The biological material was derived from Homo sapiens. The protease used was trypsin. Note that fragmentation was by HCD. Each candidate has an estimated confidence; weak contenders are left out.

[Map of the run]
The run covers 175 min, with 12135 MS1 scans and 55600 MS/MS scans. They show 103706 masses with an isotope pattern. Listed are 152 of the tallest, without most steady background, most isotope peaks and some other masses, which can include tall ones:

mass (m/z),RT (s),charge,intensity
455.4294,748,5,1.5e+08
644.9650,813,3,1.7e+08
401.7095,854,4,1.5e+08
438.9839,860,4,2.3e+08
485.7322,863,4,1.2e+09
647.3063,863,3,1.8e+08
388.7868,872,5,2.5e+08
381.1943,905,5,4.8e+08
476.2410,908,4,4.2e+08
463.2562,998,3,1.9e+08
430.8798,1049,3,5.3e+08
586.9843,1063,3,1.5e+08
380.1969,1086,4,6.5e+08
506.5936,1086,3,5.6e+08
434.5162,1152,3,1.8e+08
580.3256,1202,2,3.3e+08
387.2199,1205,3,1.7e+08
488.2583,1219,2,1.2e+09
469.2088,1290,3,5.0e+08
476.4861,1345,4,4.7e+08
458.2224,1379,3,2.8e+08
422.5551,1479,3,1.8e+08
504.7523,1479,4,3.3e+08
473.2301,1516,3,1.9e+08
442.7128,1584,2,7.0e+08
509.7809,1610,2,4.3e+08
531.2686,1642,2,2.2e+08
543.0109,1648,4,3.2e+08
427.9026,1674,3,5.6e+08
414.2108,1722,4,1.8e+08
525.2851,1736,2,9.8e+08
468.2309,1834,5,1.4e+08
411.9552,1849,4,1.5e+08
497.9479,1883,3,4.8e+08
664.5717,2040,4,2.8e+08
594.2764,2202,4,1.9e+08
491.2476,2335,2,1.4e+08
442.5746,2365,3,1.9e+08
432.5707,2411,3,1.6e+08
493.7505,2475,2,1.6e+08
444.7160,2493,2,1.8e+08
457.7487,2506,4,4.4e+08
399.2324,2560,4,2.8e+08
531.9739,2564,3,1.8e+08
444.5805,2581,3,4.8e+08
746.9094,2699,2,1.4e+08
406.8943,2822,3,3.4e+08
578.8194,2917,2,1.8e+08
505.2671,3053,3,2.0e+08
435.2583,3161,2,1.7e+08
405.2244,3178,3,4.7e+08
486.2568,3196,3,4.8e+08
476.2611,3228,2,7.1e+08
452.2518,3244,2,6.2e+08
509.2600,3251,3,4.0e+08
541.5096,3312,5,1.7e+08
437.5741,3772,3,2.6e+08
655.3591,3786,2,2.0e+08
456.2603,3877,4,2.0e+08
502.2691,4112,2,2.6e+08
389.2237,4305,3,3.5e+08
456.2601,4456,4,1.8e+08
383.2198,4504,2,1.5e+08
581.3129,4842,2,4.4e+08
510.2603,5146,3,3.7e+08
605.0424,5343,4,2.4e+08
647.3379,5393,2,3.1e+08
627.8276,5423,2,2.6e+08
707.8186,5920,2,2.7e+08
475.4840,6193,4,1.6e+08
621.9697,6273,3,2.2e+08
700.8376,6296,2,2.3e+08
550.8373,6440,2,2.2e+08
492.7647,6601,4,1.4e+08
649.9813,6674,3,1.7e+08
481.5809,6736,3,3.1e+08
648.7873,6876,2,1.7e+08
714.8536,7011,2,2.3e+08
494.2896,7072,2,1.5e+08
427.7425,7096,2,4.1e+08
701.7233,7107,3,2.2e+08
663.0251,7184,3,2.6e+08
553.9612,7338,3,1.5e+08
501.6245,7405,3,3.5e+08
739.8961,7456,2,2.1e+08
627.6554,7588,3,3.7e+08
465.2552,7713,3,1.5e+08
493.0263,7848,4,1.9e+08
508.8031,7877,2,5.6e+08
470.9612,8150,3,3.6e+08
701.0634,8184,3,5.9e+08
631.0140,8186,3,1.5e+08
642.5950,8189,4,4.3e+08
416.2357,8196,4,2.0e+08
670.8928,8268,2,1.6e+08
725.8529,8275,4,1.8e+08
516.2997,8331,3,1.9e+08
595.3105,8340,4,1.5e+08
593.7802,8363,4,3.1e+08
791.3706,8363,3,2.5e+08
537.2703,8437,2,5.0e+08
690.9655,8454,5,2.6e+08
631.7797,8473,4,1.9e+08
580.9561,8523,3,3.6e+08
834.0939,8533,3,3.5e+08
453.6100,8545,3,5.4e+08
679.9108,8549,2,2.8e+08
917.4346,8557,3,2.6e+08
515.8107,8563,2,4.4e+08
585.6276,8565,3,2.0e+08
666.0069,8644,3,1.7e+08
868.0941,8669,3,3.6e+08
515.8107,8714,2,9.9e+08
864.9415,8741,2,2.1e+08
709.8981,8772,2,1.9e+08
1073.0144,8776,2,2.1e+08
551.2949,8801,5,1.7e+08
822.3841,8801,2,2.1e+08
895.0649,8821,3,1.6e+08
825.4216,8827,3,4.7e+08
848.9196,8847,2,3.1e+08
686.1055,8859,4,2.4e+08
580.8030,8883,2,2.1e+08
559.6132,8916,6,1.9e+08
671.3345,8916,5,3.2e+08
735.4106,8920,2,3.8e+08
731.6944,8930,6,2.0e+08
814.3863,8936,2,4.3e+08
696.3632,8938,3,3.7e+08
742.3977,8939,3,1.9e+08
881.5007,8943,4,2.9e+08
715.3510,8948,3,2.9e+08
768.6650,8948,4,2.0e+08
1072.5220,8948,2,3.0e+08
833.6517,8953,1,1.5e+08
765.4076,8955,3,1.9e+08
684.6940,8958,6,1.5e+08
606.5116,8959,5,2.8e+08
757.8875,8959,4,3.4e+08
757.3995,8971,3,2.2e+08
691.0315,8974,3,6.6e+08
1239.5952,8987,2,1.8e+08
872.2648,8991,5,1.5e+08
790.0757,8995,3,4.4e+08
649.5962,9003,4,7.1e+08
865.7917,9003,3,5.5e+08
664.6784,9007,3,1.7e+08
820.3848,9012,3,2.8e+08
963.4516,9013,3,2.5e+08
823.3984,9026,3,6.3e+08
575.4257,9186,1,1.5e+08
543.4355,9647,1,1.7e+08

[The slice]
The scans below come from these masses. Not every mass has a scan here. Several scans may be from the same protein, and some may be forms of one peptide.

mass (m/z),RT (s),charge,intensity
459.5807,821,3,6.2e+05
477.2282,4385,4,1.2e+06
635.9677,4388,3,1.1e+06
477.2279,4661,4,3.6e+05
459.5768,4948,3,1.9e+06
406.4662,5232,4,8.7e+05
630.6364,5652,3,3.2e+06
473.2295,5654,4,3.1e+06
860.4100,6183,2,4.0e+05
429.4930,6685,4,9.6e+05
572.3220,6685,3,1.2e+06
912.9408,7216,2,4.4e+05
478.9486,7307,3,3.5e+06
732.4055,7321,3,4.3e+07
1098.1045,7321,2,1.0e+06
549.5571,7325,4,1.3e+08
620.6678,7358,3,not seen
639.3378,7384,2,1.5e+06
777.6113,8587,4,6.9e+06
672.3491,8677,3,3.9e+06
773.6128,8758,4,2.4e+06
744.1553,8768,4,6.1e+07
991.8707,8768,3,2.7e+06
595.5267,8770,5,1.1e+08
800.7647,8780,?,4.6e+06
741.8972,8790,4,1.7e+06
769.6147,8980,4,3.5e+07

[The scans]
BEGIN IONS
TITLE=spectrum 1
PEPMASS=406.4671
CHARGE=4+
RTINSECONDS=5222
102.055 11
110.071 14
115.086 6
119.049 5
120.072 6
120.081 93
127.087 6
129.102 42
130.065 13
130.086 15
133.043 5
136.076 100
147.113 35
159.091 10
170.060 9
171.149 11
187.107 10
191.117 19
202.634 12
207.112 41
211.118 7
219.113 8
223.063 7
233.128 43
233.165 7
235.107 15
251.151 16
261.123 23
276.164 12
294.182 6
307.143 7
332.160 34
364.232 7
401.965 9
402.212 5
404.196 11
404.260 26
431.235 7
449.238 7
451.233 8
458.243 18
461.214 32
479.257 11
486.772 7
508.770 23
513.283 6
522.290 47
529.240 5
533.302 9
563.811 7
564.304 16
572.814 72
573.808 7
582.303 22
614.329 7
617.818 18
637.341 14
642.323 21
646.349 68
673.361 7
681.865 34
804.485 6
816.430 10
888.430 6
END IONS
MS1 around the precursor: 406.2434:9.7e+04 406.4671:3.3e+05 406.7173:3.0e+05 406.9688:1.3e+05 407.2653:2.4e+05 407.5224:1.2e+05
Interpreted peaks: {"y_1 +K": 147.113, "y_3 +TR": 404.260, "y_3++": 202.634, "y_4 +E": 533.302, "y_6 +PW": 816.430, "y_7++ +R": 486.772, "y_8++ +A": 522.290, "y_9++ +T": 572.814, "y_10++ +F": 646.349, "y_10+++": 431.235, "y_11++ +A": 681.865, "b_2 +PY": 261.123, "b_3 +A": 332.160, "y_1-H2O": 129.102, "y_1-NH3": 130.086, "y_8-H2O++": 513.283, "y_9-H2O++": 563.811, "y_9-NH3++": 564.304, "y_10-H2O++": 637.341, "b_4-H2O": 461.214, "a_2": 233.128, "precursor-H2O++++": 401.965, "precursor-NH3++++": 402.212, "int. AF-CO": 191.117, "int. YA-CO": 207.112, "int. AF": 219.113, "int. YA": 235.107, "E immonium": 102.055, "F immonium": 120.081, "Y immonium": 136.076, "W immonium": 159.091}
Top hit: PYAFTARPWETRK (confident)
Protein: NADH-ubiquinone oxidoreductase 75 kDa subunit, mitochondrial (NDUFS1, P28331)

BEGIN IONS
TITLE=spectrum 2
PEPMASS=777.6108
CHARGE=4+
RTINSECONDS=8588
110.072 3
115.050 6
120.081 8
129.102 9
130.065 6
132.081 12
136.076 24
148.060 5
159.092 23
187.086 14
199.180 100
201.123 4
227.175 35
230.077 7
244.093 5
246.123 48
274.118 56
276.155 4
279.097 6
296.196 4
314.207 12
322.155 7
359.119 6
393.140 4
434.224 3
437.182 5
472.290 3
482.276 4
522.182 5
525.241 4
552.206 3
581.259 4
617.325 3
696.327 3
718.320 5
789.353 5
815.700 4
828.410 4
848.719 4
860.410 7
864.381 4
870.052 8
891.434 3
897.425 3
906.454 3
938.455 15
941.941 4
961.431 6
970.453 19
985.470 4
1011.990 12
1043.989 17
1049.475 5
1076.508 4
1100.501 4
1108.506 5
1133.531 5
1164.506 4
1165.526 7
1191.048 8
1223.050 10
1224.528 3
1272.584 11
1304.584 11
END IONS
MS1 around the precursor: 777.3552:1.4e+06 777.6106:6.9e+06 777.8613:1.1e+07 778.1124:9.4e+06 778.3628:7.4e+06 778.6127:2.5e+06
Interpreted peaks: {"y_1 +E": 148.060, "y_2 +K": 276.155, "y_4 +AS": 434.224, "y_5 +M(ox)": 581.259, "y_6 +H": 718.320, "y_7 +A": 789.353, "y_9 +LM(ox)": 1049.475, "y_9++": 525.241, "y_10 +D": 1164.506, "y_15++": 860.410, "y_16++ +Y": 941.941, "y_17++ +G": 970.453, "y_18++ +F": 1043.989, "y_18+++": 696.327, "y_19++ +E": 1108.506, "y_20++ +N": 1165.526, "y_21++ +D": 1223.050, "y_21+++": 815.700, "y_22++ +Y": 1304.584, "y_22+++": 870.052, "b_2 +LI": 227.175, "b_3 +S": 314.207, "y_9-CH4SO": 985.470, "y_10-CH4SO": 1100.501, "y_15-CH4SO++": 828.410, "y_17-CH4SO++": 938.455, "y_18-CH4SO++": 1011.990, "y_19-CH4SO++": 1076.508, "y_20-CH4SO++": 1133.531, "y_21-CH4SO++": 1191.048, "y_22-CH4SO++": 1272.584, "b_3-H2O": 296.196, "b_4-H2O": 482.276, "a_2": 199.180, "int. IS": 201.123, "int. DN": 230.077, "int. NE": 244.093, "int. SW-CO": 246.123, "int. SW": 274.118, "int. YD": 279.097, "int. DNE": 359.119, "int. YDN": 393.140, "int. SWY": 437.182, "int. YDNE": 522.182, "int. SWYD": 552.206, "H immonium": 110.072, "F immonium": 120.081, "Y immonium": 136.076, "W immonium": 159.092}
Top hit: LISWYDNEFGYSNRVVDLM(ox)AHM(ox)ASKE (confident)
Protein: Glyceraldehyde-3-phosphate dehydrogenase (GAPDH, P04406)

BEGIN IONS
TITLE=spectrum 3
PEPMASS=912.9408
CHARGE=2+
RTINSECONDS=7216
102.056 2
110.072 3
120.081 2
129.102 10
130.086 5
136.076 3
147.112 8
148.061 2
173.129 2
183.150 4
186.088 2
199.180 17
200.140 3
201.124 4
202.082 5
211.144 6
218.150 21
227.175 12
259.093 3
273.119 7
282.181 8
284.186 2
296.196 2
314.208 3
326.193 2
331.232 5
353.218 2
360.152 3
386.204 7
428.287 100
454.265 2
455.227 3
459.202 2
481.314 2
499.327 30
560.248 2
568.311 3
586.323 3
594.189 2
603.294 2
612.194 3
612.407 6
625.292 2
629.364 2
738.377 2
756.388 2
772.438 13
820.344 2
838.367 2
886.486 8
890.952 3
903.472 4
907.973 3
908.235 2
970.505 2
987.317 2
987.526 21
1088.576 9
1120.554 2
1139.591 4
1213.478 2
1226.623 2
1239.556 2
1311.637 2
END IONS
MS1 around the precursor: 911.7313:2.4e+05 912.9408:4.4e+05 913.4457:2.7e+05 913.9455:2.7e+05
Interpreted peaks: {"y_1 +K": 147.112, "y_2 +A": 218.150, "y_3 +L": 331.232, "y_4 +P": 428.287, "y_5 +A": 499.327, "y_6 +L": 612.407, "y_7 +C(cam)": 772.438, "y_8 +N": 886.486, "y_9 +T": 987.526, "y_10 +T": 1088.576, "y_11 +C(triox)": 1239.556, "b_2 +II": 227.175, "b_3 +S": 314.208, "b_6 +NAS": 586.323, "b_8 +C(triox)T": 838.367, "b_11 +TNC(cam)": 1213.478, "y_1-H2O": 129.102, "y_1-NH3": 130.086, "y_2-H2O": 200.140, "y_2-NH3": 201.124, "y_9-NH3": 970.505, "b_3-H2O": 296.196, "b_6-H2O": 568.311, "b_8-H2O": 820.344, "a_2": 199.180, "int. PL-CO": 183.150, "int. NA": 186.088, "int. SN": 202.082, "int. PL": 211.144, "int. SNA": 273.119, "int. LAP": 282.181, "int. APLA": 353.218, "int. SNAS": 360.152, "int. ISNA": 386.204, "int. NC(cam)LA": 459.202}
Top hit: IISNASC(triox)TTNC(cam)LAPLAK (probable)
Protein: Glyceraldehyde-3-phosphate dehydrogenase (GAPDH, P04406)

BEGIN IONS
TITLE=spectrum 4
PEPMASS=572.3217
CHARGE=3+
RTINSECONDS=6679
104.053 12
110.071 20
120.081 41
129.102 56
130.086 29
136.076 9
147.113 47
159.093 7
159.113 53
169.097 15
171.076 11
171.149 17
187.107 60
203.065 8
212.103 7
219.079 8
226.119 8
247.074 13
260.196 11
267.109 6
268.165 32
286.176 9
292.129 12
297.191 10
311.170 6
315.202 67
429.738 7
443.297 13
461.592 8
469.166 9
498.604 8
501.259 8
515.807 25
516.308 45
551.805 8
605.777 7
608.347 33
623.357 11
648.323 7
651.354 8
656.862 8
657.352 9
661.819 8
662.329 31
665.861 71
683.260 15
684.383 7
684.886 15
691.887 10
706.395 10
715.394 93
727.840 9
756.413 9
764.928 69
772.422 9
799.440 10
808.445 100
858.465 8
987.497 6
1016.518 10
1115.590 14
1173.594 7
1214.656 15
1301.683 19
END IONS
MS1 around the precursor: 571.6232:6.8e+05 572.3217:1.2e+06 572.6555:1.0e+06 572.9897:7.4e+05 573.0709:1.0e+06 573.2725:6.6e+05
Interpreted peaks: {"y_1 +K": 147.113, "y_3 +PA": 315.202, "y_4 +K": 443.297, "y_9++": 551.805, "y_10++ +L": 608.347, "y_11++ +D": 665.861, "y_12++ +V": 715.394, "y_13++ +V": 764.928, "y_14++ +S": 808.445, "b_2 +VS": 187.107, "b_3 +V": 286.176, "y_1-H2O": 129.102, "y_1-NH3": 130.086, "y_3-H2O": 297.191, "y_11-NH3++": 657.352, "y_12-H2O++": 706.395, "y_13-NH3++": 756.413, "y_14-H2O++": 799.440, "b_2-H2O": 169.097, "b_3-H2O": 268.165, "a_2": 159.113}
Top hit: VSVVDLTC(cam)RLEKPAK (confident)
Protein: Glyceraldehyde-3-phosphate dehydrogenase (GAPDH, P04406)

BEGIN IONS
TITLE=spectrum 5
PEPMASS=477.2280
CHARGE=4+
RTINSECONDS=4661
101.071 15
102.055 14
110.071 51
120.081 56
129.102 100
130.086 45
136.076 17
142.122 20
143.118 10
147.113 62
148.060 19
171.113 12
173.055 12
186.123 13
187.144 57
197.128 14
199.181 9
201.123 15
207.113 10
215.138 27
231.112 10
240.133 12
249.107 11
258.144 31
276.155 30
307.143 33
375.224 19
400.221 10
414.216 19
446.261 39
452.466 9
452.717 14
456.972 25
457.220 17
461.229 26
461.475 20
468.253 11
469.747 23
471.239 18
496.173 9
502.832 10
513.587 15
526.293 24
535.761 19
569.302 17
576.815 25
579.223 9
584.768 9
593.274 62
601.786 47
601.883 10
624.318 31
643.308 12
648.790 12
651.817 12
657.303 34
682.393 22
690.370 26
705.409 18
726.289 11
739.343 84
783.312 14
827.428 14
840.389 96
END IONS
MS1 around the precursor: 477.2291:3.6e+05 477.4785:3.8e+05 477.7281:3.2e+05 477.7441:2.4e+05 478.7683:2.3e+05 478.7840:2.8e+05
Interpreted peaks: {"y_1 +K": 147.113, "y_2 +E": 276.155, "y_3 +V": 375.224, "y_4 +A": 446.261, "b_5": 690.370, "b_6 +H": 827.428, "b_6++": 414.216, "b_7++ +N": 471.239, "b_8++ +E": 535.761, "b_9++ +D": 593.274, "b_10++ +Q": 657.303, "y_1-H2O": 129.102, "y_1-NH3": 130.086, "y_2-H2O": 258.144, "b_10-NH3++": 648.790, "a_2": 207.113, "precursor-CH4SO++++": 461.229, "Q immonium": 101.071, "E immonium": 102.055, "H immonium": 110.071, "F immonium": 120.081}
Top hit: SFRWLHNEDQM(ox)AVEK (confident)
Protein: Transaldolase (TALDO1, P37837)

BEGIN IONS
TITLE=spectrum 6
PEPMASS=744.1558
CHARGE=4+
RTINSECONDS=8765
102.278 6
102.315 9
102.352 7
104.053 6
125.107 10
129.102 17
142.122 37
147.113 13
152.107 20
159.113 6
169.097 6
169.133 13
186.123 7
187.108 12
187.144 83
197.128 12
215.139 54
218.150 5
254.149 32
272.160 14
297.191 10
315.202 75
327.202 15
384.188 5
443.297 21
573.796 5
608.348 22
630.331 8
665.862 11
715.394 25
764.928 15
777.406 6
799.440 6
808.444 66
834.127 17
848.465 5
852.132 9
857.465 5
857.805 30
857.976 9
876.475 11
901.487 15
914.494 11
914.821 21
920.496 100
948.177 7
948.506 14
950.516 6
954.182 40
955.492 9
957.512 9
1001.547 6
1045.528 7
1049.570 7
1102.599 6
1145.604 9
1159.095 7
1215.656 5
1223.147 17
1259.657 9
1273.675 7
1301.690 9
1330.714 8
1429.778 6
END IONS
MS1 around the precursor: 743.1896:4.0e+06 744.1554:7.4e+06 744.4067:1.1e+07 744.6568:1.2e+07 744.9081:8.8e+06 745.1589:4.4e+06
Compared with scan 4, this peptide measures about 1258.65 Da heavier. Recurring here: scan 4's y_1, y_3, y_4, y_10++, y_11++, y_12++, y_13++ and y_14++.
Interpreted peaks: {"y_1 +K": 147.113, "y_2 +A": 218.150, "y_3 +P": 315.202, "y_4 +K": 443.297, "y_8": 1001.547, "y_9 +T": 1102.599, "y_10++ +L": 608.348, "y_11 +D": 1330.714, "y_11++": 665.862, "y_12 +V": 1429.778, "y_12++": 715.394, "y_13++ +V": 764.928, "y_14++ +S": 808.444, "y_15++ +V": 857.976, "y_17++ +AN": 950.516, "y_19++ +PT": 1049.570, "y_22+++ +FRV": 834.127, "y_23+++ +A": 857.805, "y_24+++ +M": 901.487, "y_25+++ +G": 920.496, "y_26+++ +T": 954.182, "b_2 +LT": 215.139, "b_3 +G": 272.160, "b_7": 777.406, "b_8 +V": 876.475, "b_11 +PTA": 1145.604, "b_12 +N": 1259.657, "b_12++": 630.331, "y_1-H2O": 129.102, "y_3-H2O": 297.191, "y_14-H2O++": 799.440, "b_2-H2O": 197.128, "b_3-H2O": 254.149, "a_2": 187.144, "int. VS-CO": 159.113, "int. PA": 169.097, "int. VS": 187.108, "int. PTAN": 384.188, "M immonium": 104.053}
Top hit: LTGMAFRVPTANVSVVDLTC(cam)RLEKPAK (confident)
Protein: Glyceraldehyde-3-phosphate dehydrogenase (GAPDH, P04406)

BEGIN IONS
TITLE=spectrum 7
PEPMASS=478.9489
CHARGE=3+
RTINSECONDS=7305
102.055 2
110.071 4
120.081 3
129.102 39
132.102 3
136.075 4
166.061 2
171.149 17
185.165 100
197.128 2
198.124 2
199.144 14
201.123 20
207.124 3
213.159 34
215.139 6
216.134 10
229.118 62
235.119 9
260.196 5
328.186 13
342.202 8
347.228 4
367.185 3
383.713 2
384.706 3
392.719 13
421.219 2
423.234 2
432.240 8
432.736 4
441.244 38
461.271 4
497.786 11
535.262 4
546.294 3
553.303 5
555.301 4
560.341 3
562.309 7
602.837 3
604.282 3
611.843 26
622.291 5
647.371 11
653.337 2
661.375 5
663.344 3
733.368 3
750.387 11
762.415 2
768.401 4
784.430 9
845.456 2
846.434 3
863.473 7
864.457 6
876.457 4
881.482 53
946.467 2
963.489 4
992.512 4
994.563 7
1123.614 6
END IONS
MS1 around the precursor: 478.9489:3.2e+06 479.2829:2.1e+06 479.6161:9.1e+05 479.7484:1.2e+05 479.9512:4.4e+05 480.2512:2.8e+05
Interpreted peaks: {"y_1 +L": 132.102, "y_2 +K": 260.196, "y_3 +S": 347.228, "y_4 +N": 461.271, "y_5 +V": 560.341, "y_6 +S": 647.371, "y_7 +H": 784.430, "y_7++": 392.719, "y_8 +P": 881.482, "y_8++": 441.244, "y_9 +L": 994.563, "y_9++": 497.786, "y_10 +E": 1123.614, "y_10++": 562.309, "y_11++ +V": 611.843, "y_12++ +V": 661.375, "b_2 +IV": 213.159, "y_7-H2O++": 383.713, "y_8-H2O": 863.473, "y_8-NH3": 864.457, "y_8-H2O++": 432.240, "y_8-NH3++": 432.736, "y_10-H2O++": 553.303, "y_11-H2O++": 602.837, "a_2": 185.165, "int. VV-CO": 171.149, "int. SK-H2O": 198.124, "int. VV": 199.144, "int. VE-CO": 201.123, "int. PH-CO": 207.124, "int. SK": 216.134, "int. VE": 229.118, "int. PH": 235.119, "int. VVE": 328.186, "int. VEL": 342.202, "int. PHSV": 421.219, "int. PHSVN": 535.262, "int. PHSVNS": 622.291, "E immonium": 102.055, "H immonium": 110.071}
Top hit: IVVELPHSVNSKL (confident)
Protein: Prostaglandin reductase 3 (PTGR3, Q8N4Q0)

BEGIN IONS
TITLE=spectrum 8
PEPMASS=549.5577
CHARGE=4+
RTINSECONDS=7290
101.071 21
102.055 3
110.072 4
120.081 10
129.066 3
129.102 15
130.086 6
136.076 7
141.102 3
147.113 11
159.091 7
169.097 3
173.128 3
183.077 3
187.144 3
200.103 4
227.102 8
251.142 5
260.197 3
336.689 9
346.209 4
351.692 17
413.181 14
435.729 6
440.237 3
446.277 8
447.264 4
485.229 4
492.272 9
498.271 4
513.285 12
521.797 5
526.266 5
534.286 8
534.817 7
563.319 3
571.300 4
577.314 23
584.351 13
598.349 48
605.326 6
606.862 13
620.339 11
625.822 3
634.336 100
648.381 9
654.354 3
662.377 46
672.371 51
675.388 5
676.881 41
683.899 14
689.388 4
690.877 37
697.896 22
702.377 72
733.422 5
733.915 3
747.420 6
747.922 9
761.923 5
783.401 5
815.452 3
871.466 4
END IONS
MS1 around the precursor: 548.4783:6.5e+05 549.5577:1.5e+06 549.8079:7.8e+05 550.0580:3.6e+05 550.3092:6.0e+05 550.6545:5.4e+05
Interpreted peaks: {"y_1 +K": 147.113, "y_4 +GAA": 346.209, "y_6 +ST": 534.286, "y_7 +A": 605.326, "y_8 +P": 702.377, "y_8++": 351.692, "y_11++ +NII": 521.797, "b_4": 571.300, "b_9++": 513.285, "b_10++ +Q": 577.314, "b_11++ +N": 634.336, "b_12++ +I": 690.877, "b_13++ +I": 747.420, "y_1-H2O": 129.102, "y_1-NH3": 130.086, "b_11-NH3++": 625.822, "int. GA": 129.066, "int. PA-CO": 141.102, "int. PA": 169.097, "int. GAA": 200.103, "Q immonium": 101.071, "W immonium": 159.091, "b_13++ 13C": 747.922}
Top hit: LWRDGRGALQNIIPASTGAAK (confident)
Protein: Glyceraldehyde-3-phosphate dehydrogenase (GAPDH, P04406)

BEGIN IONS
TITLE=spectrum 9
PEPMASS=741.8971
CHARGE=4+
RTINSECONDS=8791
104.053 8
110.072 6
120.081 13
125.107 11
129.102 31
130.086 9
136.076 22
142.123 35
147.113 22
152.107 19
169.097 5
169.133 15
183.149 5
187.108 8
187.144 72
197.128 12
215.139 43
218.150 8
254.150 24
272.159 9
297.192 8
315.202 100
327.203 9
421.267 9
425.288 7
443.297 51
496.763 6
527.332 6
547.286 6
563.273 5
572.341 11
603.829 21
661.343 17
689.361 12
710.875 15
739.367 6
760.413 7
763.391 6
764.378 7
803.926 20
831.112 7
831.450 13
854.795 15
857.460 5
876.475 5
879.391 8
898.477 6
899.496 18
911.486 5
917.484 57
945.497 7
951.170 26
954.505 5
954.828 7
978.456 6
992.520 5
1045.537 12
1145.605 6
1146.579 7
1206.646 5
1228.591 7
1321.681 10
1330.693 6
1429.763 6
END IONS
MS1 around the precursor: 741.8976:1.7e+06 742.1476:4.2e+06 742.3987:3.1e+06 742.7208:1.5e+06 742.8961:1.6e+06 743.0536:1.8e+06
Against scan 6, this peptide measures about 9.03 Da lighter. Recurring here: that scan's b_2, b_3, b_8, b_11, y_1, y_2, y_3 and y_4. Shifted by that mass, divided by the ion's charge: scan 6's y_8 to 992.520, y_10++ to 603.829, y_11 to 1321.681, y_11++ to 661.343, y_12++ to 710.875.
Interpreted peaks: {"y_1 +K": 147.113, "y_2 +A": 218.150, "y_3 +P": 315.202, "y_4 +K": 443.297, "y_5 +E": 572.341, "y_7++ +RL": 421.267, "y_8 +C(triox)": 992.520, "y_8++": 496.763, "y_9++ +T": 547.286, "y_10 +L": 1206.646, "y_10++": 603.829, "y_11 +D": 1321.681, "y_11++": 661.343, "y_12++ +V": 710.875, "y_13++ +V": 760.413, "y_14++ +S": 803.926, "y_22+++": 831.112, "y_23+++ +A": 854.795, "y_24+++ +M": 898.477, "y_25+++ +G": 917.484, "y_26+++ +T": 951.170, "b_2 +LT": 215.139, "b_3 +G": 272.159, "b_8": 876.475, "b_11 +PTA": 1145.605, "y_1-H2O": 129.102, "y_1-NH3": 130.086, "y_3-H2O": 297.192, "y_4-H2O": 425.288, "b_2-H2O": 197.128, "b_3-H2O": 254.150, "a_2": 187.144, "int. PA": 169.097, "int. VS": 187.108, "int. RLEK": 527.332, "M immonium": 104.053, "F immonium": 120.081, "y_22+++ 13C": 831.450}
Top hit: LTGMAFRVPTANVSVVDLTC(triox)RLEKPAK (probable)
Protein: Glyceraldehyde-3-phosphate dehydrogenase (GAPDH, P04406)

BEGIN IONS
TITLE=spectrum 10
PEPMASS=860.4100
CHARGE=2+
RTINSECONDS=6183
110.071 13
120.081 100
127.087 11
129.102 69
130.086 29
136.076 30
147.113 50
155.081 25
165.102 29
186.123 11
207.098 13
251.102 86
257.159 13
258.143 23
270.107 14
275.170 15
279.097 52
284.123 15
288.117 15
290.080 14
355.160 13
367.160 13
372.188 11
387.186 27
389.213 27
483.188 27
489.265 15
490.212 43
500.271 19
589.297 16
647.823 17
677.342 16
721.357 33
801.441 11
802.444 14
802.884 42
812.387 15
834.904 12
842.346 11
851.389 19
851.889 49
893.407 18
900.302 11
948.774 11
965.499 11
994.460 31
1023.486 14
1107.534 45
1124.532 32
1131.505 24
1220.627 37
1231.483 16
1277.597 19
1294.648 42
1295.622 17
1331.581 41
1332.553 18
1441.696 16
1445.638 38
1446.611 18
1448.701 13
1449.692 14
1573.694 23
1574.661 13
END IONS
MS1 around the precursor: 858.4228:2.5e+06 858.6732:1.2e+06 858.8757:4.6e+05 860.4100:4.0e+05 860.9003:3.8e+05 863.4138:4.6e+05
Interpreted peaks: {"y_1 +K": 147.113, "y_2 +Q": 275.170, "y_3 +N": 389.213, "y_5 +AE": 589.297, "y_8 +YRD": 1023.486, "y_9 +T": 1124.532, "y_11 +GL": 1294.648, "y_11++": 647.823, "y_12 +F": 1441.696, "y_12++": 721.357, "y_13++ +Y": 802.884, "b_2 +DY": 279.097, "b_4 +FG": 483.188, "b_9": 1131.505, "b_11 +AE": 1331.581, "b_12 +N": 1445.638, "b_13 +Q": 1573.694, "y_1-H2O": 129.102, "y_1-NH3": 130.086, "y_2-H2O": 257.159, "y_2-NH3": 258.143, "y_3-NH3": 372.188, "y_11-NH3": 1277.597, "a_2": 251.102, "precursor-H2O++": 851.389, "precursor-NH3++": 851.889, "F immonium": 120.081, "Y immonium": 136.076}
Top hit: DYFGLTYRDAENQK (probable)
Protein: Band 4.1-like protein 3 (EPB41L3, Q9Y2J2)

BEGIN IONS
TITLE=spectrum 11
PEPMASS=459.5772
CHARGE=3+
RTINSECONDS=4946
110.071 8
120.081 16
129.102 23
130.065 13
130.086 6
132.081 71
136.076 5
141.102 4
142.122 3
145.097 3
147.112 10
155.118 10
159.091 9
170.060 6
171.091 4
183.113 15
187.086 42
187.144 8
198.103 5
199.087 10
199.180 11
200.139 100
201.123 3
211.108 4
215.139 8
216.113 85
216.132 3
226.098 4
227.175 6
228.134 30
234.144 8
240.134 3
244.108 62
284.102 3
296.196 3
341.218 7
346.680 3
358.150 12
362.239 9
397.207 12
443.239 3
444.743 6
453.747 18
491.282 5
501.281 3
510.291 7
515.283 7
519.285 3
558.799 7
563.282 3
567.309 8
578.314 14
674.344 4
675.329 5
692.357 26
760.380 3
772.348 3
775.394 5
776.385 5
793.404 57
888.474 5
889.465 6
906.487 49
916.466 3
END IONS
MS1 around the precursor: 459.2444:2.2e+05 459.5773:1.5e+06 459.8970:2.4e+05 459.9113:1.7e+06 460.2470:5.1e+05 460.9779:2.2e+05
Interpreted peaks: {"y_1 +K": 147.112, "y_2 +S": 234.144, "y_3 +K": 362.239, "y_4 +E": 491.282, "y_5 +S": 578.314, "y_6 +N": 692.357, "y_6++": 346.680, "y_7 +T": 793.404, "y_7++": 397.207, "y_8 +L": 906.487, "y_8++": 453.747, "y_9++ +I": 510.291, "y_10++ +N": 567.309, "b_2 +GW": 244.108, "b_3 +N": 358.150, "y_1-H2O": 129.102, "y_1-NH3": 130.086, "y_2-H2O": 216.132, "y_6-H2O": 674.344, "y_6-NH3": 675.329, "y_7-H2O": 775.394, "y_8-H2O": 888.474, "y_8-NH3": 889.465, "y_8-H2O++": 444.743, "y_9-H2O++": 501.281, "y_10-NH3++": 558.799, "b_2-H2O": 226.098, "b_10-H2O++": 563.282, "a_2": 216.113, "int. LT-CO": 187.144, "int. IL-CO": 199.180, "int. NI-CO": 200.139, "int. LT": 215.139, "int. IL": 227.175, "int. NI": 228.134, "int. NIL": 341.218, "W immonium": 159.091}
Top hit: GWNILTNSEKSK (confident)
Protein: NADH-ubiquinone oxidoreductase 75 kDa subunit, mitochondrial (NDUFS1, P28331)

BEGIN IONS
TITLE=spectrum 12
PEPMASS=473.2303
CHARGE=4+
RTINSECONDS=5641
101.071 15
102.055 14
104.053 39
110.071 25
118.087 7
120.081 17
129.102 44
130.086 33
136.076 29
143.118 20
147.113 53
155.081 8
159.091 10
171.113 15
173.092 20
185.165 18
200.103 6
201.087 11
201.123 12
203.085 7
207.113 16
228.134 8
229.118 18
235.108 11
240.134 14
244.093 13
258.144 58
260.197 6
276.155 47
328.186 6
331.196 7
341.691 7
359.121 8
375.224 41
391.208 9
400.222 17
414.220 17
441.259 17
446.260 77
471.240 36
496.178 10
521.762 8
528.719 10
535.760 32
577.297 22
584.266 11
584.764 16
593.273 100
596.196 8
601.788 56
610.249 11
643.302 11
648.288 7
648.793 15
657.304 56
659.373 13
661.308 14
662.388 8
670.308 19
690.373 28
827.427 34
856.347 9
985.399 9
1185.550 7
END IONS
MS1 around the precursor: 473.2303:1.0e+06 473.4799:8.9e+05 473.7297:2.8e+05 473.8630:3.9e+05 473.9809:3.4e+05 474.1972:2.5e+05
Against scan 5, this peptide measures about 15.99 Da lighter. Shared peaks include scan 5's b_7++, b_8++, b_9++, b_10++, y_1, y_2, y_3 and y_4.
Interpreted peaks: {"y_1 +K": 147.113, "y_2 +E": 276.155, "y_3 +V": 375.224, "y_4 +A": 446.260, "b_2 +SF": 235.108, "b_3 +R": 391.208, "b_5 +WL": 690.373, "b_6 +H": 827.427, "b_6++": 414.220, "b_7++ +N": 471.240, "b_8++ +E": 535.760, "b_9 +D": 1185.550, "b_9++": 593.273, "b_10++ +Q": 657.304, "y_1-H2O": 129.102, "y_1-NH3": 130.086, "y_2-H2O": 258.144, "b_9-H2O++": 584.266, "b_9-NH3++": 584.764, "b_10-NH3++": 648.793, "a_2": 207.113, "int. AV-CO": 143.118, "int. AV": 171.113, "int. VE-CO": 201.123, "int. MA": 203.085, "int. VE": 229.118, "int. NE": 244.093, "int. NED": 359.121, "int. HNED": 496.178, "Q immonium": 101.071, "E immonium": 102.055, "M immonium": 104.053, "H immonium": 110.071, "F immonium": 120.081, "W immonium": 159.091}
Top hit: SFRWLHNEDQMAVEK (confident)
Protein: Transaldolase (TALDO1, P37837)

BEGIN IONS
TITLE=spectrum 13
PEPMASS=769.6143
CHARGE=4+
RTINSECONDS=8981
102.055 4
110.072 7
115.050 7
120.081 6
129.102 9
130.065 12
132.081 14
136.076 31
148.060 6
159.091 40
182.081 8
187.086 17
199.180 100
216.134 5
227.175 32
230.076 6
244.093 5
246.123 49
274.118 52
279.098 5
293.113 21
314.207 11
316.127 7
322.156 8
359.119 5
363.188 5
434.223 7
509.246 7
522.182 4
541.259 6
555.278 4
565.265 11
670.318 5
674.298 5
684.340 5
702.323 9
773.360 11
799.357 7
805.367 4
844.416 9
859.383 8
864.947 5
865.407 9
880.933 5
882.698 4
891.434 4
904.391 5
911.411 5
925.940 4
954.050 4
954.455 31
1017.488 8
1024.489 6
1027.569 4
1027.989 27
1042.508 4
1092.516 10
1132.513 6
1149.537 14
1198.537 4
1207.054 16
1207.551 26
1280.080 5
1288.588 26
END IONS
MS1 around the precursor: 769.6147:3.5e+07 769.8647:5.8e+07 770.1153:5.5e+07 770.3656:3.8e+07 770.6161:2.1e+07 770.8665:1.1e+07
Against scan 2, the neutral mass is about 31.99 Da lighter. Recurring here: that scan's b_2, b_3, y_1 and y_4. Moved by the same mass, divided by the ion's charge: that scan's y_9 to 1017.488, y_9++ to 509.246, y_10 to 1132.513, y_15++ to 844.416, y_16++ to 925.940.
Interpreted peaks: {"y_1 +E": 148.060, "y_3 +SK": 363.188, "y_4 +A": 434.223, "y_5 +M": 565.265, "y_6 +H": 702.323, "y_7 +A": 773.360, "y_8 +M": 904.391, "y_9 +L": 1017.488, "y_9++": 509.246, "y_10 +D": 1132.513, "y_15++": 844.416, "y_16++ +Y": 925.940, "y_17++ +G": 954.455, "y_18++ +F": 1027.989, "y_19++ +E": 1092.516, "y_20++ +N": 1149.537, "y_21++ +D": 1207.054, "y_22++ +Y": 1288.588, "y_22+++": 859.383, "b_2 +LI": 227.175, "b_3 +S": 314.207, "y_21-NH3++": 1198.537, "y_22-NH3++": 1280.080, "b_10-H2O": 1207.551, "a_2": 199.180, "int. SK": 216.134, "int. DN": 230.076, "int. NE": 244.093, "int. SW-CO": 246.123, "int. SW": 274.118, "int. YD": 279.098, "int. DNE": 359.119, "int. YDNE": 522.182, "E immonium": 102.055, "H immonium": 110.072, "F immonium": 120.081, "Y immonium": 136.076, "W immonium": 159.091}
Top hit: LISWYDNEFGYSNRVVDLMAHMASKE (confident)
Protein: Glyceraldehyde-3-phosphate dehydrogenase (GAPDH, P04406)

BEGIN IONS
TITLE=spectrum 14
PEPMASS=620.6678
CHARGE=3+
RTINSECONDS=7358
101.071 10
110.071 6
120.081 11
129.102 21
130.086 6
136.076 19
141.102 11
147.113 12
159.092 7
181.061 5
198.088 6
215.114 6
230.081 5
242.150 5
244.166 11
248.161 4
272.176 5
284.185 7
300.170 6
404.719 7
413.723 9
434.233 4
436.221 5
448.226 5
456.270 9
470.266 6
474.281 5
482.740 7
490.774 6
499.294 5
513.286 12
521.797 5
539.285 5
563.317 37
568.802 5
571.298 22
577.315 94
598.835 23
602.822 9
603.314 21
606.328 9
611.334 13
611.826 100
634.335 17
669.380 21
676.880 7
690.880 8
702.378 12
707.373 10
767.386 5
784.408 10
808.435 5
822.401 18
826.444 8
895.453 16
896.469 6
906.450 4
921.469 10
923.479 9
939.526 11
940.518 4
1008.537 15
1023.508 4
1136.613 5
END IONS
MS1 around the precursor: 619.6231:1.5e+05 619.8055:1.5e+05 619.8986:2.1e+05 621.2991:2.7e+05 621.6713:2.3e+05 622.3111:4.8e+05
Interpreted peaks: {"y_1 +K": 147.113, "y_2 +T": 248.161, "y_4 +GM": 436.221, "y_6 +GI": 606.328, "y_7 +T": 707.373, "y_8 +D": 822.401, "y_9 +V": 921.469, "b_7": 826.444, "b_7++": 413.723, "b_8 +L": 939.526, "b_8++": 470.266, "b_10++ +VD": 577.315, "y_1-H2O": 129.102, "y_1-NH3": 130.086, "b_7-H2O": 808.435, "b_7-H2O++": 404.719, "b_10-NH3++": 568.802, "Q immonium": 101.071}
Top hit: PQERTLTLVDTGIGMTK (confident)
Protein: Heat shock protein HSP 90-beta (HSP90AB1, P08238)

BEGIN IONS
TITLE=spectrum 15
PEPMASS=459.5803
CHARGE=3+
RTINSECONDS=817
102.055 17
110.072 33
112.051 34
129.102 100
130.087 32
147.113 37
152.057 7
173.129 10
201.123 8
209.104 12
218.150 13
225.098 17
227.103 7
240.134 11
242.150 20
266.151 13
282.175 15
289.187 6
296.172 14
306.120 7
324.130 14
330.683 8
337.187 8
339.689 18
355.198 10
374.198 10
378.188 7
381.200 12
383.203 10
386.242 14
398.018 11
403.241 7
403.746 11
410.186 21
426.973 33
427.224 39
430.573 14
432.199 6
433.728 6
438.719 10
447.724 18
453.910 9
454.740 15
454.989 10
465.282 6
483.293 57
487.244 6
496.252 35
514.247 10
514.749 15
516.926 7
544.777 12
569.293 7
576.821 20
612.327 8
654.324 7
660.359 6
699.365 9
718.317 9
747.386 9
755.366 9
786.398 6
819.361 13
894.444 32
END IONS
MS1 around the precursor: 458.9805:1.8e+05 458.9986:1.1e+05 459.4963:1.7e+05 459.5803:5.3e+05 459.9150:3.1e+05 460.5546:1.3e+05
Interpreted peaks: {"y_1 +K": 147.113, "y_2 +A": 218.150, "y_3 +A": 289.187, "y_4 +P": 386.242, "y_5 +P": 483.293, "y_5++": 242.150, "y_7 +SE": 699.365, "y_8 +S": 786.398, "y_11++ +RPL": 576.821, "y_12+++ +H": 430.573, "b_2 +SH": 225.098, "b_3 +R": 381.200, "b_5++ +PL": 296.172, "b_6++ +S": 339.689, "b_7++ +S": 383.203, "b_8 +E": 894.444, "b_8++": 447.724, "b_9++ +P": 496.252, "b_10++ +P": 544.777, "y_1-H2O": 129.102, "y_1-NH3": 130.087, "y_2-NH3": 201.123, "b_6-H2O": 660.359, "b_6-H2O++": 330.683, "b_7-H2O": 747.386, "b_7-H2O++": 374.198, "b_8-H2O++": 438.719, "b_9-H2O++": 487.244, "int. EP": 227.103, "int. PAA": 240.134, "int. PPA": 266.151, "int. PPAA": 337.187, "int. PLSSE": 514.247, "E immonium": 102.055, "H immonium": 110.072}
Top hit: SHRPLSSEPPAAK (confident)
Protein: Alanine--tRNA ligase, mitochondrial (AARS2, Q5JTZ9)

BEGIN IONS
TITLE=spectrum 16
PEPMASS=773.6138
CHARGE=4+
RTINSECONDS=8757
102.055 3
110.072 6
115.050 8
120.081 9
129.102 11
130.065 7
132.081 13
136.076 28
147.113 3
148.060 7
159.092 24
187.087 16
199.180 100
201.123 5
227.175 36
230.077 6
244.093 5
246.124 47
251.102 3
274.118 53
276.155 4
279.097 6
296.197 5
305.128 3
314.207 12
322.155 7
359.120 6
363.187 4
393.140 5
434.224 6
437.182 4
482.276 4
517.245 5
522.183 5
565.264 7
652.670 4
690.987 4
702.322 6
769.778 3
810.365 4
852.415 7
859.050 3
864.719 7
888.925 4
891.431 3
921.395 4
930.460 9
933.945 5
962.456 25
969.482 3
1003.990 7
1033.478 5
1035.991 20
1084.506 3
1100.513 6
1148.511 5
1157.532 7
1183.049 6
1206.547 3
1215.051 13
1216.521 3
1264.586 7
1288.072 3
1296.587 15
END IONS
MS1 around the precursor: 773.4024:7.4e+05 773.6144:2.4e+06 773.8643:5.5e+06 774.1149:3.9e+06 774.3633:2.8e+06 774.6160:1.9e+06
Relative to scan 2, this peptide measures about 15.99 Da lighter. Recurring here: scan 2's b_2, b_3, y_1, y_2 and y_4. Shifted by that mass, divided by the ion's charge: scan 2's y_5 to 565.264, y_6 to 702.322, y_9 to 1033.478, y_9++ to 517.245, y_10 to 1148.511.
Interpreted peaks: {"y_1 +E": 148.060, "y_2 +K": 276.155, "y_3 +S": 363.187, "y_4 +A": 434.224, "y_5 +M": 565.264, "y_6 +H": 702.322, "y_9 +LM(ox)A": 1033.478, "y_9++": 517.245, "y_10 +D": 1148.511, "y_15++": 852.415, "y_16++ +Y": 933.945, "y_17++ +G": 962.456, "y_18++ +F": 1035.991, "y_19++ +E": 1100.513, "y_20++ +N": 1157.532, "y_21++ +D": 1215.051, "y_21+++": 810.365, "y_22++ +Y": 1296.587, "y_22+++": 864.719, "b_2 +LI": 227.175, "b_3 +S": 314.207, "y_9-CH4SO": 969.482, "y_10-CH4SO": 1084.506, "y_17-CH4SO++": 930.460, "y_18-CH4SO++": 1003.990, "y_21-CH4SO++": 1183.049, "y_22-CH4SO++": 1264.586, "y_22-NH3++": 1288.072, "b_3-H2O": 296.197, "b_4-H2O": 482.276, "a_2": 199.180, "int. IS": 201.123, "int. DN": 230.077, "int. NE": 244.093, "int. SW-CO": 246.124, "int. YS": 251.102, "int. SW": 274.118, "int. YD": 279.097, "int. DNE": 359.120, "int. YDN": 393.140, "int. SWY": 437.182, "int. YDNE": 522.183, "E immonium": 102.055, "H immonium": 110.072, "F immonium": 120.081, "Y immonium": 136.076, "W immonium": 159.092}
Top hit: LISWYDNEFGYSNRVVDLM(ox)AHMASKE (confident)
Protein: Glyceraldehyde-3-phosphate dehydrogenase (GAPDH, P04406)

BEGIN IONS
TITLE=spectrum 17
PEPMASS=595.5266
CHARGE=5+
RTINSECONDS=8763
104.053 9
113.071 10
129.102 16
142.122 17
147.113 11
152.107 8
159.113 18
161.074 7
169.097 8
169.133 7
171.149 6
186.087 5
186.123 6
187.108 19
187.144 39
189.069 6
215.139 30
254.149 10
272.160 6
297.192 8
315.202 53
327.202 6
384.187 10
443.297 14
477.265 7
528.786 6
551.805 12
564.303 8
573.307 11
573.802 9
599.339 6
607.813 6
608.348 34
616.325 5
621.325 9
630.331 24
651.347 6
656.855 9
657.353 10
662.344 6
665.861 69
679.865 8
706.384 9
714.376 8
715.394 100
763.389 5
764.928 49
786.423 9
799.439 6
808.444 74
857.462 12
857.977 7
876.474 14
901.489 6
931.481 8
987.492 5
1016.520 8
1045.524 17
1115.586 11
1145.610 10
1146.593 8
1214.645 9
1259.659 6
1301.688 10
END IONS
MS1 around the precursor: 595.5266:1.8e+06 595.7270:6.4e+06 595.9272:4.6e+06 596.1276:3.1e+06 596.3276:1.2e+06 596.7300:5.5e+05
Same neutral mass as scan 6, in a different charge state and at about the same time. Recurring here: that scan's y_4, y_10++, y_11++, y_12++, y_13++, y_14++, y_15++ and y_24+++.
Interpreted peaks: {"y_1 +K": 147.113, "y_3 +PA": 315.202, "y_4 +K": 443.297, "y_9++": 551.805, "y_10++ +L": 608.348, "y_11++ +D": 665.861, "y_12++ +V": 715.394, "y_12+++": 477.265, "y_13++ +V": 764.928, "y_14++ +S": 808.444, "y_15++ +V": 857.977, "y_24+++": 901.489, "b_2 +LT": 215.139, "b_3 +G": 272.160, "b_8": 876.474, "b_11 +PTA": 1145.610, "b_11++": 573.307, "b_12 +N": 1259.659, "b_12++": 630.331, "b_13++ +V": 679.865, "y_1-H2O": 129.102, "y_3-H2O": 297.192, "y_10-H2O++": 599.339, "y_11-H2O++": 656.855, "y_12-H2O++": 706.384, "y_14-H2O++": 799.439, "b_3-H2O": 254.149, "b_10-H2O++": 528.786, "b_11-H2O++": 564.303, "b_12-H2O++": 621.325, "b_14-H2O++": 714.376, "a_2": 187.144, "int. VS-CO": 159.113, "int. GM-CO": 161.074, "int. PA": 169.097, "int. AN": 186.087, "int. VS": 187.108, "int. GM": 189.069, "int. PTAN": 384.187, "M immonium": 104.053, "y_11-H2O++ 13C": 657.353}
Top hit: LTGMAFRVPTANVSVVDLTC(cam)RLEKPAK (confident)
Protein: Glyceraldehyde-3-phosphate dehydrogenase (GAPDH, P04406)

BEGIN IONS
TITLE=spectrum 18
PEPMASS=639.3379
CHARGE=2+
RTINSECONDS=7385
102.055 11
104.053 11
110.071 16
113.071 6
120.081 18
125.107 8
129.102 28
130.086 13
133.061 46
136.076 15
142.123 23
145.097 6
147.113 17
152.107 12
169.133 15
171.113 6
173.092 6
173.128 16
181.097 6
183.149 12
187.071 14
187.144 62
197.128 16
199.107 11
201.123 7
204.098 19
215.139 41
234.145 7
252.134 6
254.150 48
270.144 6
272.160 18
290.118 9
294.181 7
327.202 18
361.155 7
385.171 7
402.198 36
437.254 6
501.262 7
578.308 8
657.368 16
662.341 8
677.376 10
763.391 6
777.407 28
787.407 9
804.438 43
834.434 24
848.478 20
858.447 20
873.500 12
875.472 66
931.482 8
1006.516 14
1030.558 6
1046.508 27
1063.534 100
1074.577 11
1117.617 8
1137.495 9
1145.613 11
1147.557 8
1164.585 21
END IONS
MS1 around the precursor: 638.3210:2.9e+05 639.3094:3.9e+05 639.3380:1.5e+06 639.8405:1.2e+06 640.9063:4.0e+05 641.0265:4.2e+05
Compared with scan 6, this peptide measures about 1695.93 Da lighter. Recurring here: scan 6's b_2, b_3, b_7 and b_11.
Interpreted peaks: {"y_1 +N": 133.061, "y_2 +A": 204.098, "y_4 +PT": 402.198, "y_5 +V": 501.262, "y_6 +R": 657.368, "y_7 +F": 804.438, "y_8 +A": 875.472, "y_9 +M": 1006.516, "y_10 +G": 1063.534, "y_11 +T": 1164.585, "b_2 +LT": 215.139, "b_3 +G": 272.160, "b_7": 777.407, "b_10 +VPT": 1074.577, "b_11 +A": 1145.613, "y_2-NH3": 187.071, "y_4-NH3": 385.171, "y_7-NH3": 787.407, "y_8-NH3": 858.447, "y_10-NH3": 1046.508, "y_11-NH3": 1147.557, "b_2-H2O": 197.128, "b_3-H2O": 254.150, "a_2": 187.144, "a_11": 1117.617, "int. TA-CO": 145.097, "int. PT-CO": 171.113, "int. TA": 173.092, "int. PT-H2O": 181.097, "int. PT": 199.107, "int. PTA-H2O": 252.134, "int. PTA": 270.144, "int. TGM": 290.118, "int. TGMA": 361.155, "M immonium": 104.053, "F immonium": 120.081}
Top hit: LTGMAFRVPTAN (confident)
Protein: Glyceraldehyde-3-phosphate dehydrogenase (GAPDH, P04406)

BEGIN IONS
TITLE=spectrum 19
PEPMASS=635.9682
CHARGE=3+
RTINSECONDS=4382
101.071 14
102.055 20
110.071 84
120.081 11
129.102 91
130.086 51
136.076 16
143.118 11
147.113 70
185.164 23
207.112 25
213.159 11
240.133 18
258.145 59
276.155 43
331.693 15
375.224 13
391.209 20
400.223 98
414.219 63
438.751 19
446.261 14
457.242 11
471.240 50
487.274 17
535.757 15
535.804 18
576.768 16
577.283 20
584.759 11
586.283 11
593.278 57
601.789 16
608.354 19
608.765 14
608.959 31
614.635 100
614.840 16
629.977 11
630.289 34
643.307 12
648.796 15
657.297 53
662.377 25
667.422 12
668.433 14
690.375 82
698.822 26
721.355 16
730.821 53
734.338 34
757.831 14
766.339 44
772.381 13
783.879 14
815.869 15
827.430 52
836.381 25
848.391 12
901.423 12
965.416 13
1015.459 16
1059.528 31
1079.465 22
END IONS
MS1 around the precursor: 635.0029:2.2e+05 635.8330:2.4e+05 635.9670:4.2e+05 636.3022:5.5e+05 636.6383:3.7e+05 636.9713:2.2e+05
Same neutral mass as scan 5, in a different charge state, but 5 min earlier. Recurring here: scan 5's b_7++, b_8++, b_9++, b_10++, y_1, y_2, y_3 and y_4.
Interpreted peaks: {"y_1 +K": 147.113, "y_2 +E": 276.155, "y_3 +V": 375.224, "y_4 +A": 446.261, "y_6 +QM(ox)": 721.355, "y_7 +D": 836.381, "y_8 +E": 965.416, "y_9 +N": 1079.465, "y_10++ +H": 608.765, "b_3 +SFR": 391.209, "b_4 +W": 577.283, "b_5 +L": 690.375, "b_6 +H": 827.430, "b_6++": 414.219, "b_7++ +N": 471.240, "b_8++ +E": 535.757, "b_9++ +D": 593.278, "b_10++ +Q": 657.297, "b_11++ +M(ox)": 730.821, "b_12++ +A": 766.339, "b_13++ +V": 815.869, "y_1-H2O": 129.102, "y_1-NH3": 130.086, "y_2-H2O": 258.145, "y_7-CH4SO": 772.381, "y_10-CH4SO++": 576.768, "y_14-NH3++": 901.423, "b_9-NH3++": 584.759, "b_10-NH3++": 648.796, "b_12-NH3++": 757.831, "a_2": 207.112, "a_5": 662.377, "precursor-CH4SO+++": 614.635, "precursor-NH3+++": 630.289, "Q immonium": 101.071, "E immonium": 102.055, "H immonium": 110.071, "F immonium": 120.081}
Top hit: SFRWLHNEDQM(ox)AVEK (confident)
Protein: Transaldolase (TALDO1, P37837)

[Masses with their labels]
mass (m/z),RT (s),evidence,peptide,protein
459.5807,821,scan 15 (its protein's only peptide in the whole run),SHRPLSSEPPAAK,AARS2 (rests on one peptide)
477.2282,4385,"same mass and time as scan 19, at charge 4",SFRWLHNEDQM(ox)AVEK,TALDO1
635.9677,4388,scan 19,SFRWLHNEDQM(ox)AVEK,TALDO1
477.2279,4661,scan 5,SFRWLHNEDQM(ox)AVEK,TALDO1
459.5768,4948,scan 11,GWNILTNSEKSK,NDUFS1
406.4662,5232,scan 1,PYAFTARPWETRK,NDUFS1
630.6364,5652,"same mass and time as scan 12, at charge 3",SFRWLHNEDQMAVEK,TALDO1
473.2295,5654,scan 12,SFRWLHNEDQMAVEK,TALDO1
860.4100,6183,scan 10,DYFGLTYRDAENQK,EPB41L3
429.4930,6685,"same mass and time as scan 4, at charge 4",VSVVDLTC(cam)RLEKPAK,GAPDH
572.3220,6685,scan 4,VSVVDLTC(cam)RLEKPAK,GAPDH
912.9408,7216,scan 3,IISNASC(triox)TTNC(cam)LAPLAK,GAPDH
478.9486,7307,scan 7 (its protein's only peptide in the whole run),IVVELPHSVNSKL,PTGR3 (rests on one peptide)
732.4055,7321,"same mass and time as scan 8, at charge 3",LWRDGRGALQNIIPASTGAAK,GAPDH
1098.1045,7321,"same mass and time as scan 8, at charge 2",LWRDGRGALQNIIPASTGAAK,GAPDH
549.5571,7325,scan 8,LWRDGRGALQNIIPASTGAAK,GAPDH
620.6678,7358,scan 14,PQERTLTLVDTGIGMTK,HSP90AB1
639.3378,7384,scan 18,LTGMAFRVPTAN,GAPDH
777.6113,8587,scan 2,LISWYDNEFGYSNRVVDLM(ox)AHM(ox)ASKE,GAPDH
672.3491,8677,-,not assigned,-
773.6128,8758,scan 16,LISWYDNEFGYSNRVVDLM(ox)AHMASKE,GAPDH
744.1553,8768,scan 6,LTGMAFRVPTANVSVVDLTC(cam)RLEKPAK,GAPDH
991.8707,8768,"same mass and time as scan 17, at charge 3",LTGMAFRVPTANVSVVDLTC(cam)RLEKPAK,GAPDH
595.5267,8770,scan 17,LTGMAFRVPTANVSVVDLTC(cam)RLEKPAK,GAPDH
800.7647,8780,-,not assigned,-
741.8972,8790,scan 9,LTGMAFRVPTANVSVVDLTC(triox)RLEKPAK,GAPDH
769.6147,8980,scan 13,LISWYDNEFGYSNRVVDLMAHMASKE,GAPDH

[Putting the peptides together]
- Scans 1 and 11: 2 peptides of NADH-ubiquinone oxidoreductase 75 kDa subunit, mitochondrial (NDUFS1, P28331). These scans cover residues 99-110 and 235-247 of its 727 residues.
- Scans 2, 3, 4, 6, 8, 9, 13, 16, 17 and 18: 6 peptides of Glyceraldehyde-3-phosphate dehydrogenase (GAPDH, P04406). These scans cover residues 146-162, 195-215, 228-254 and 310-335 of its 335 residues.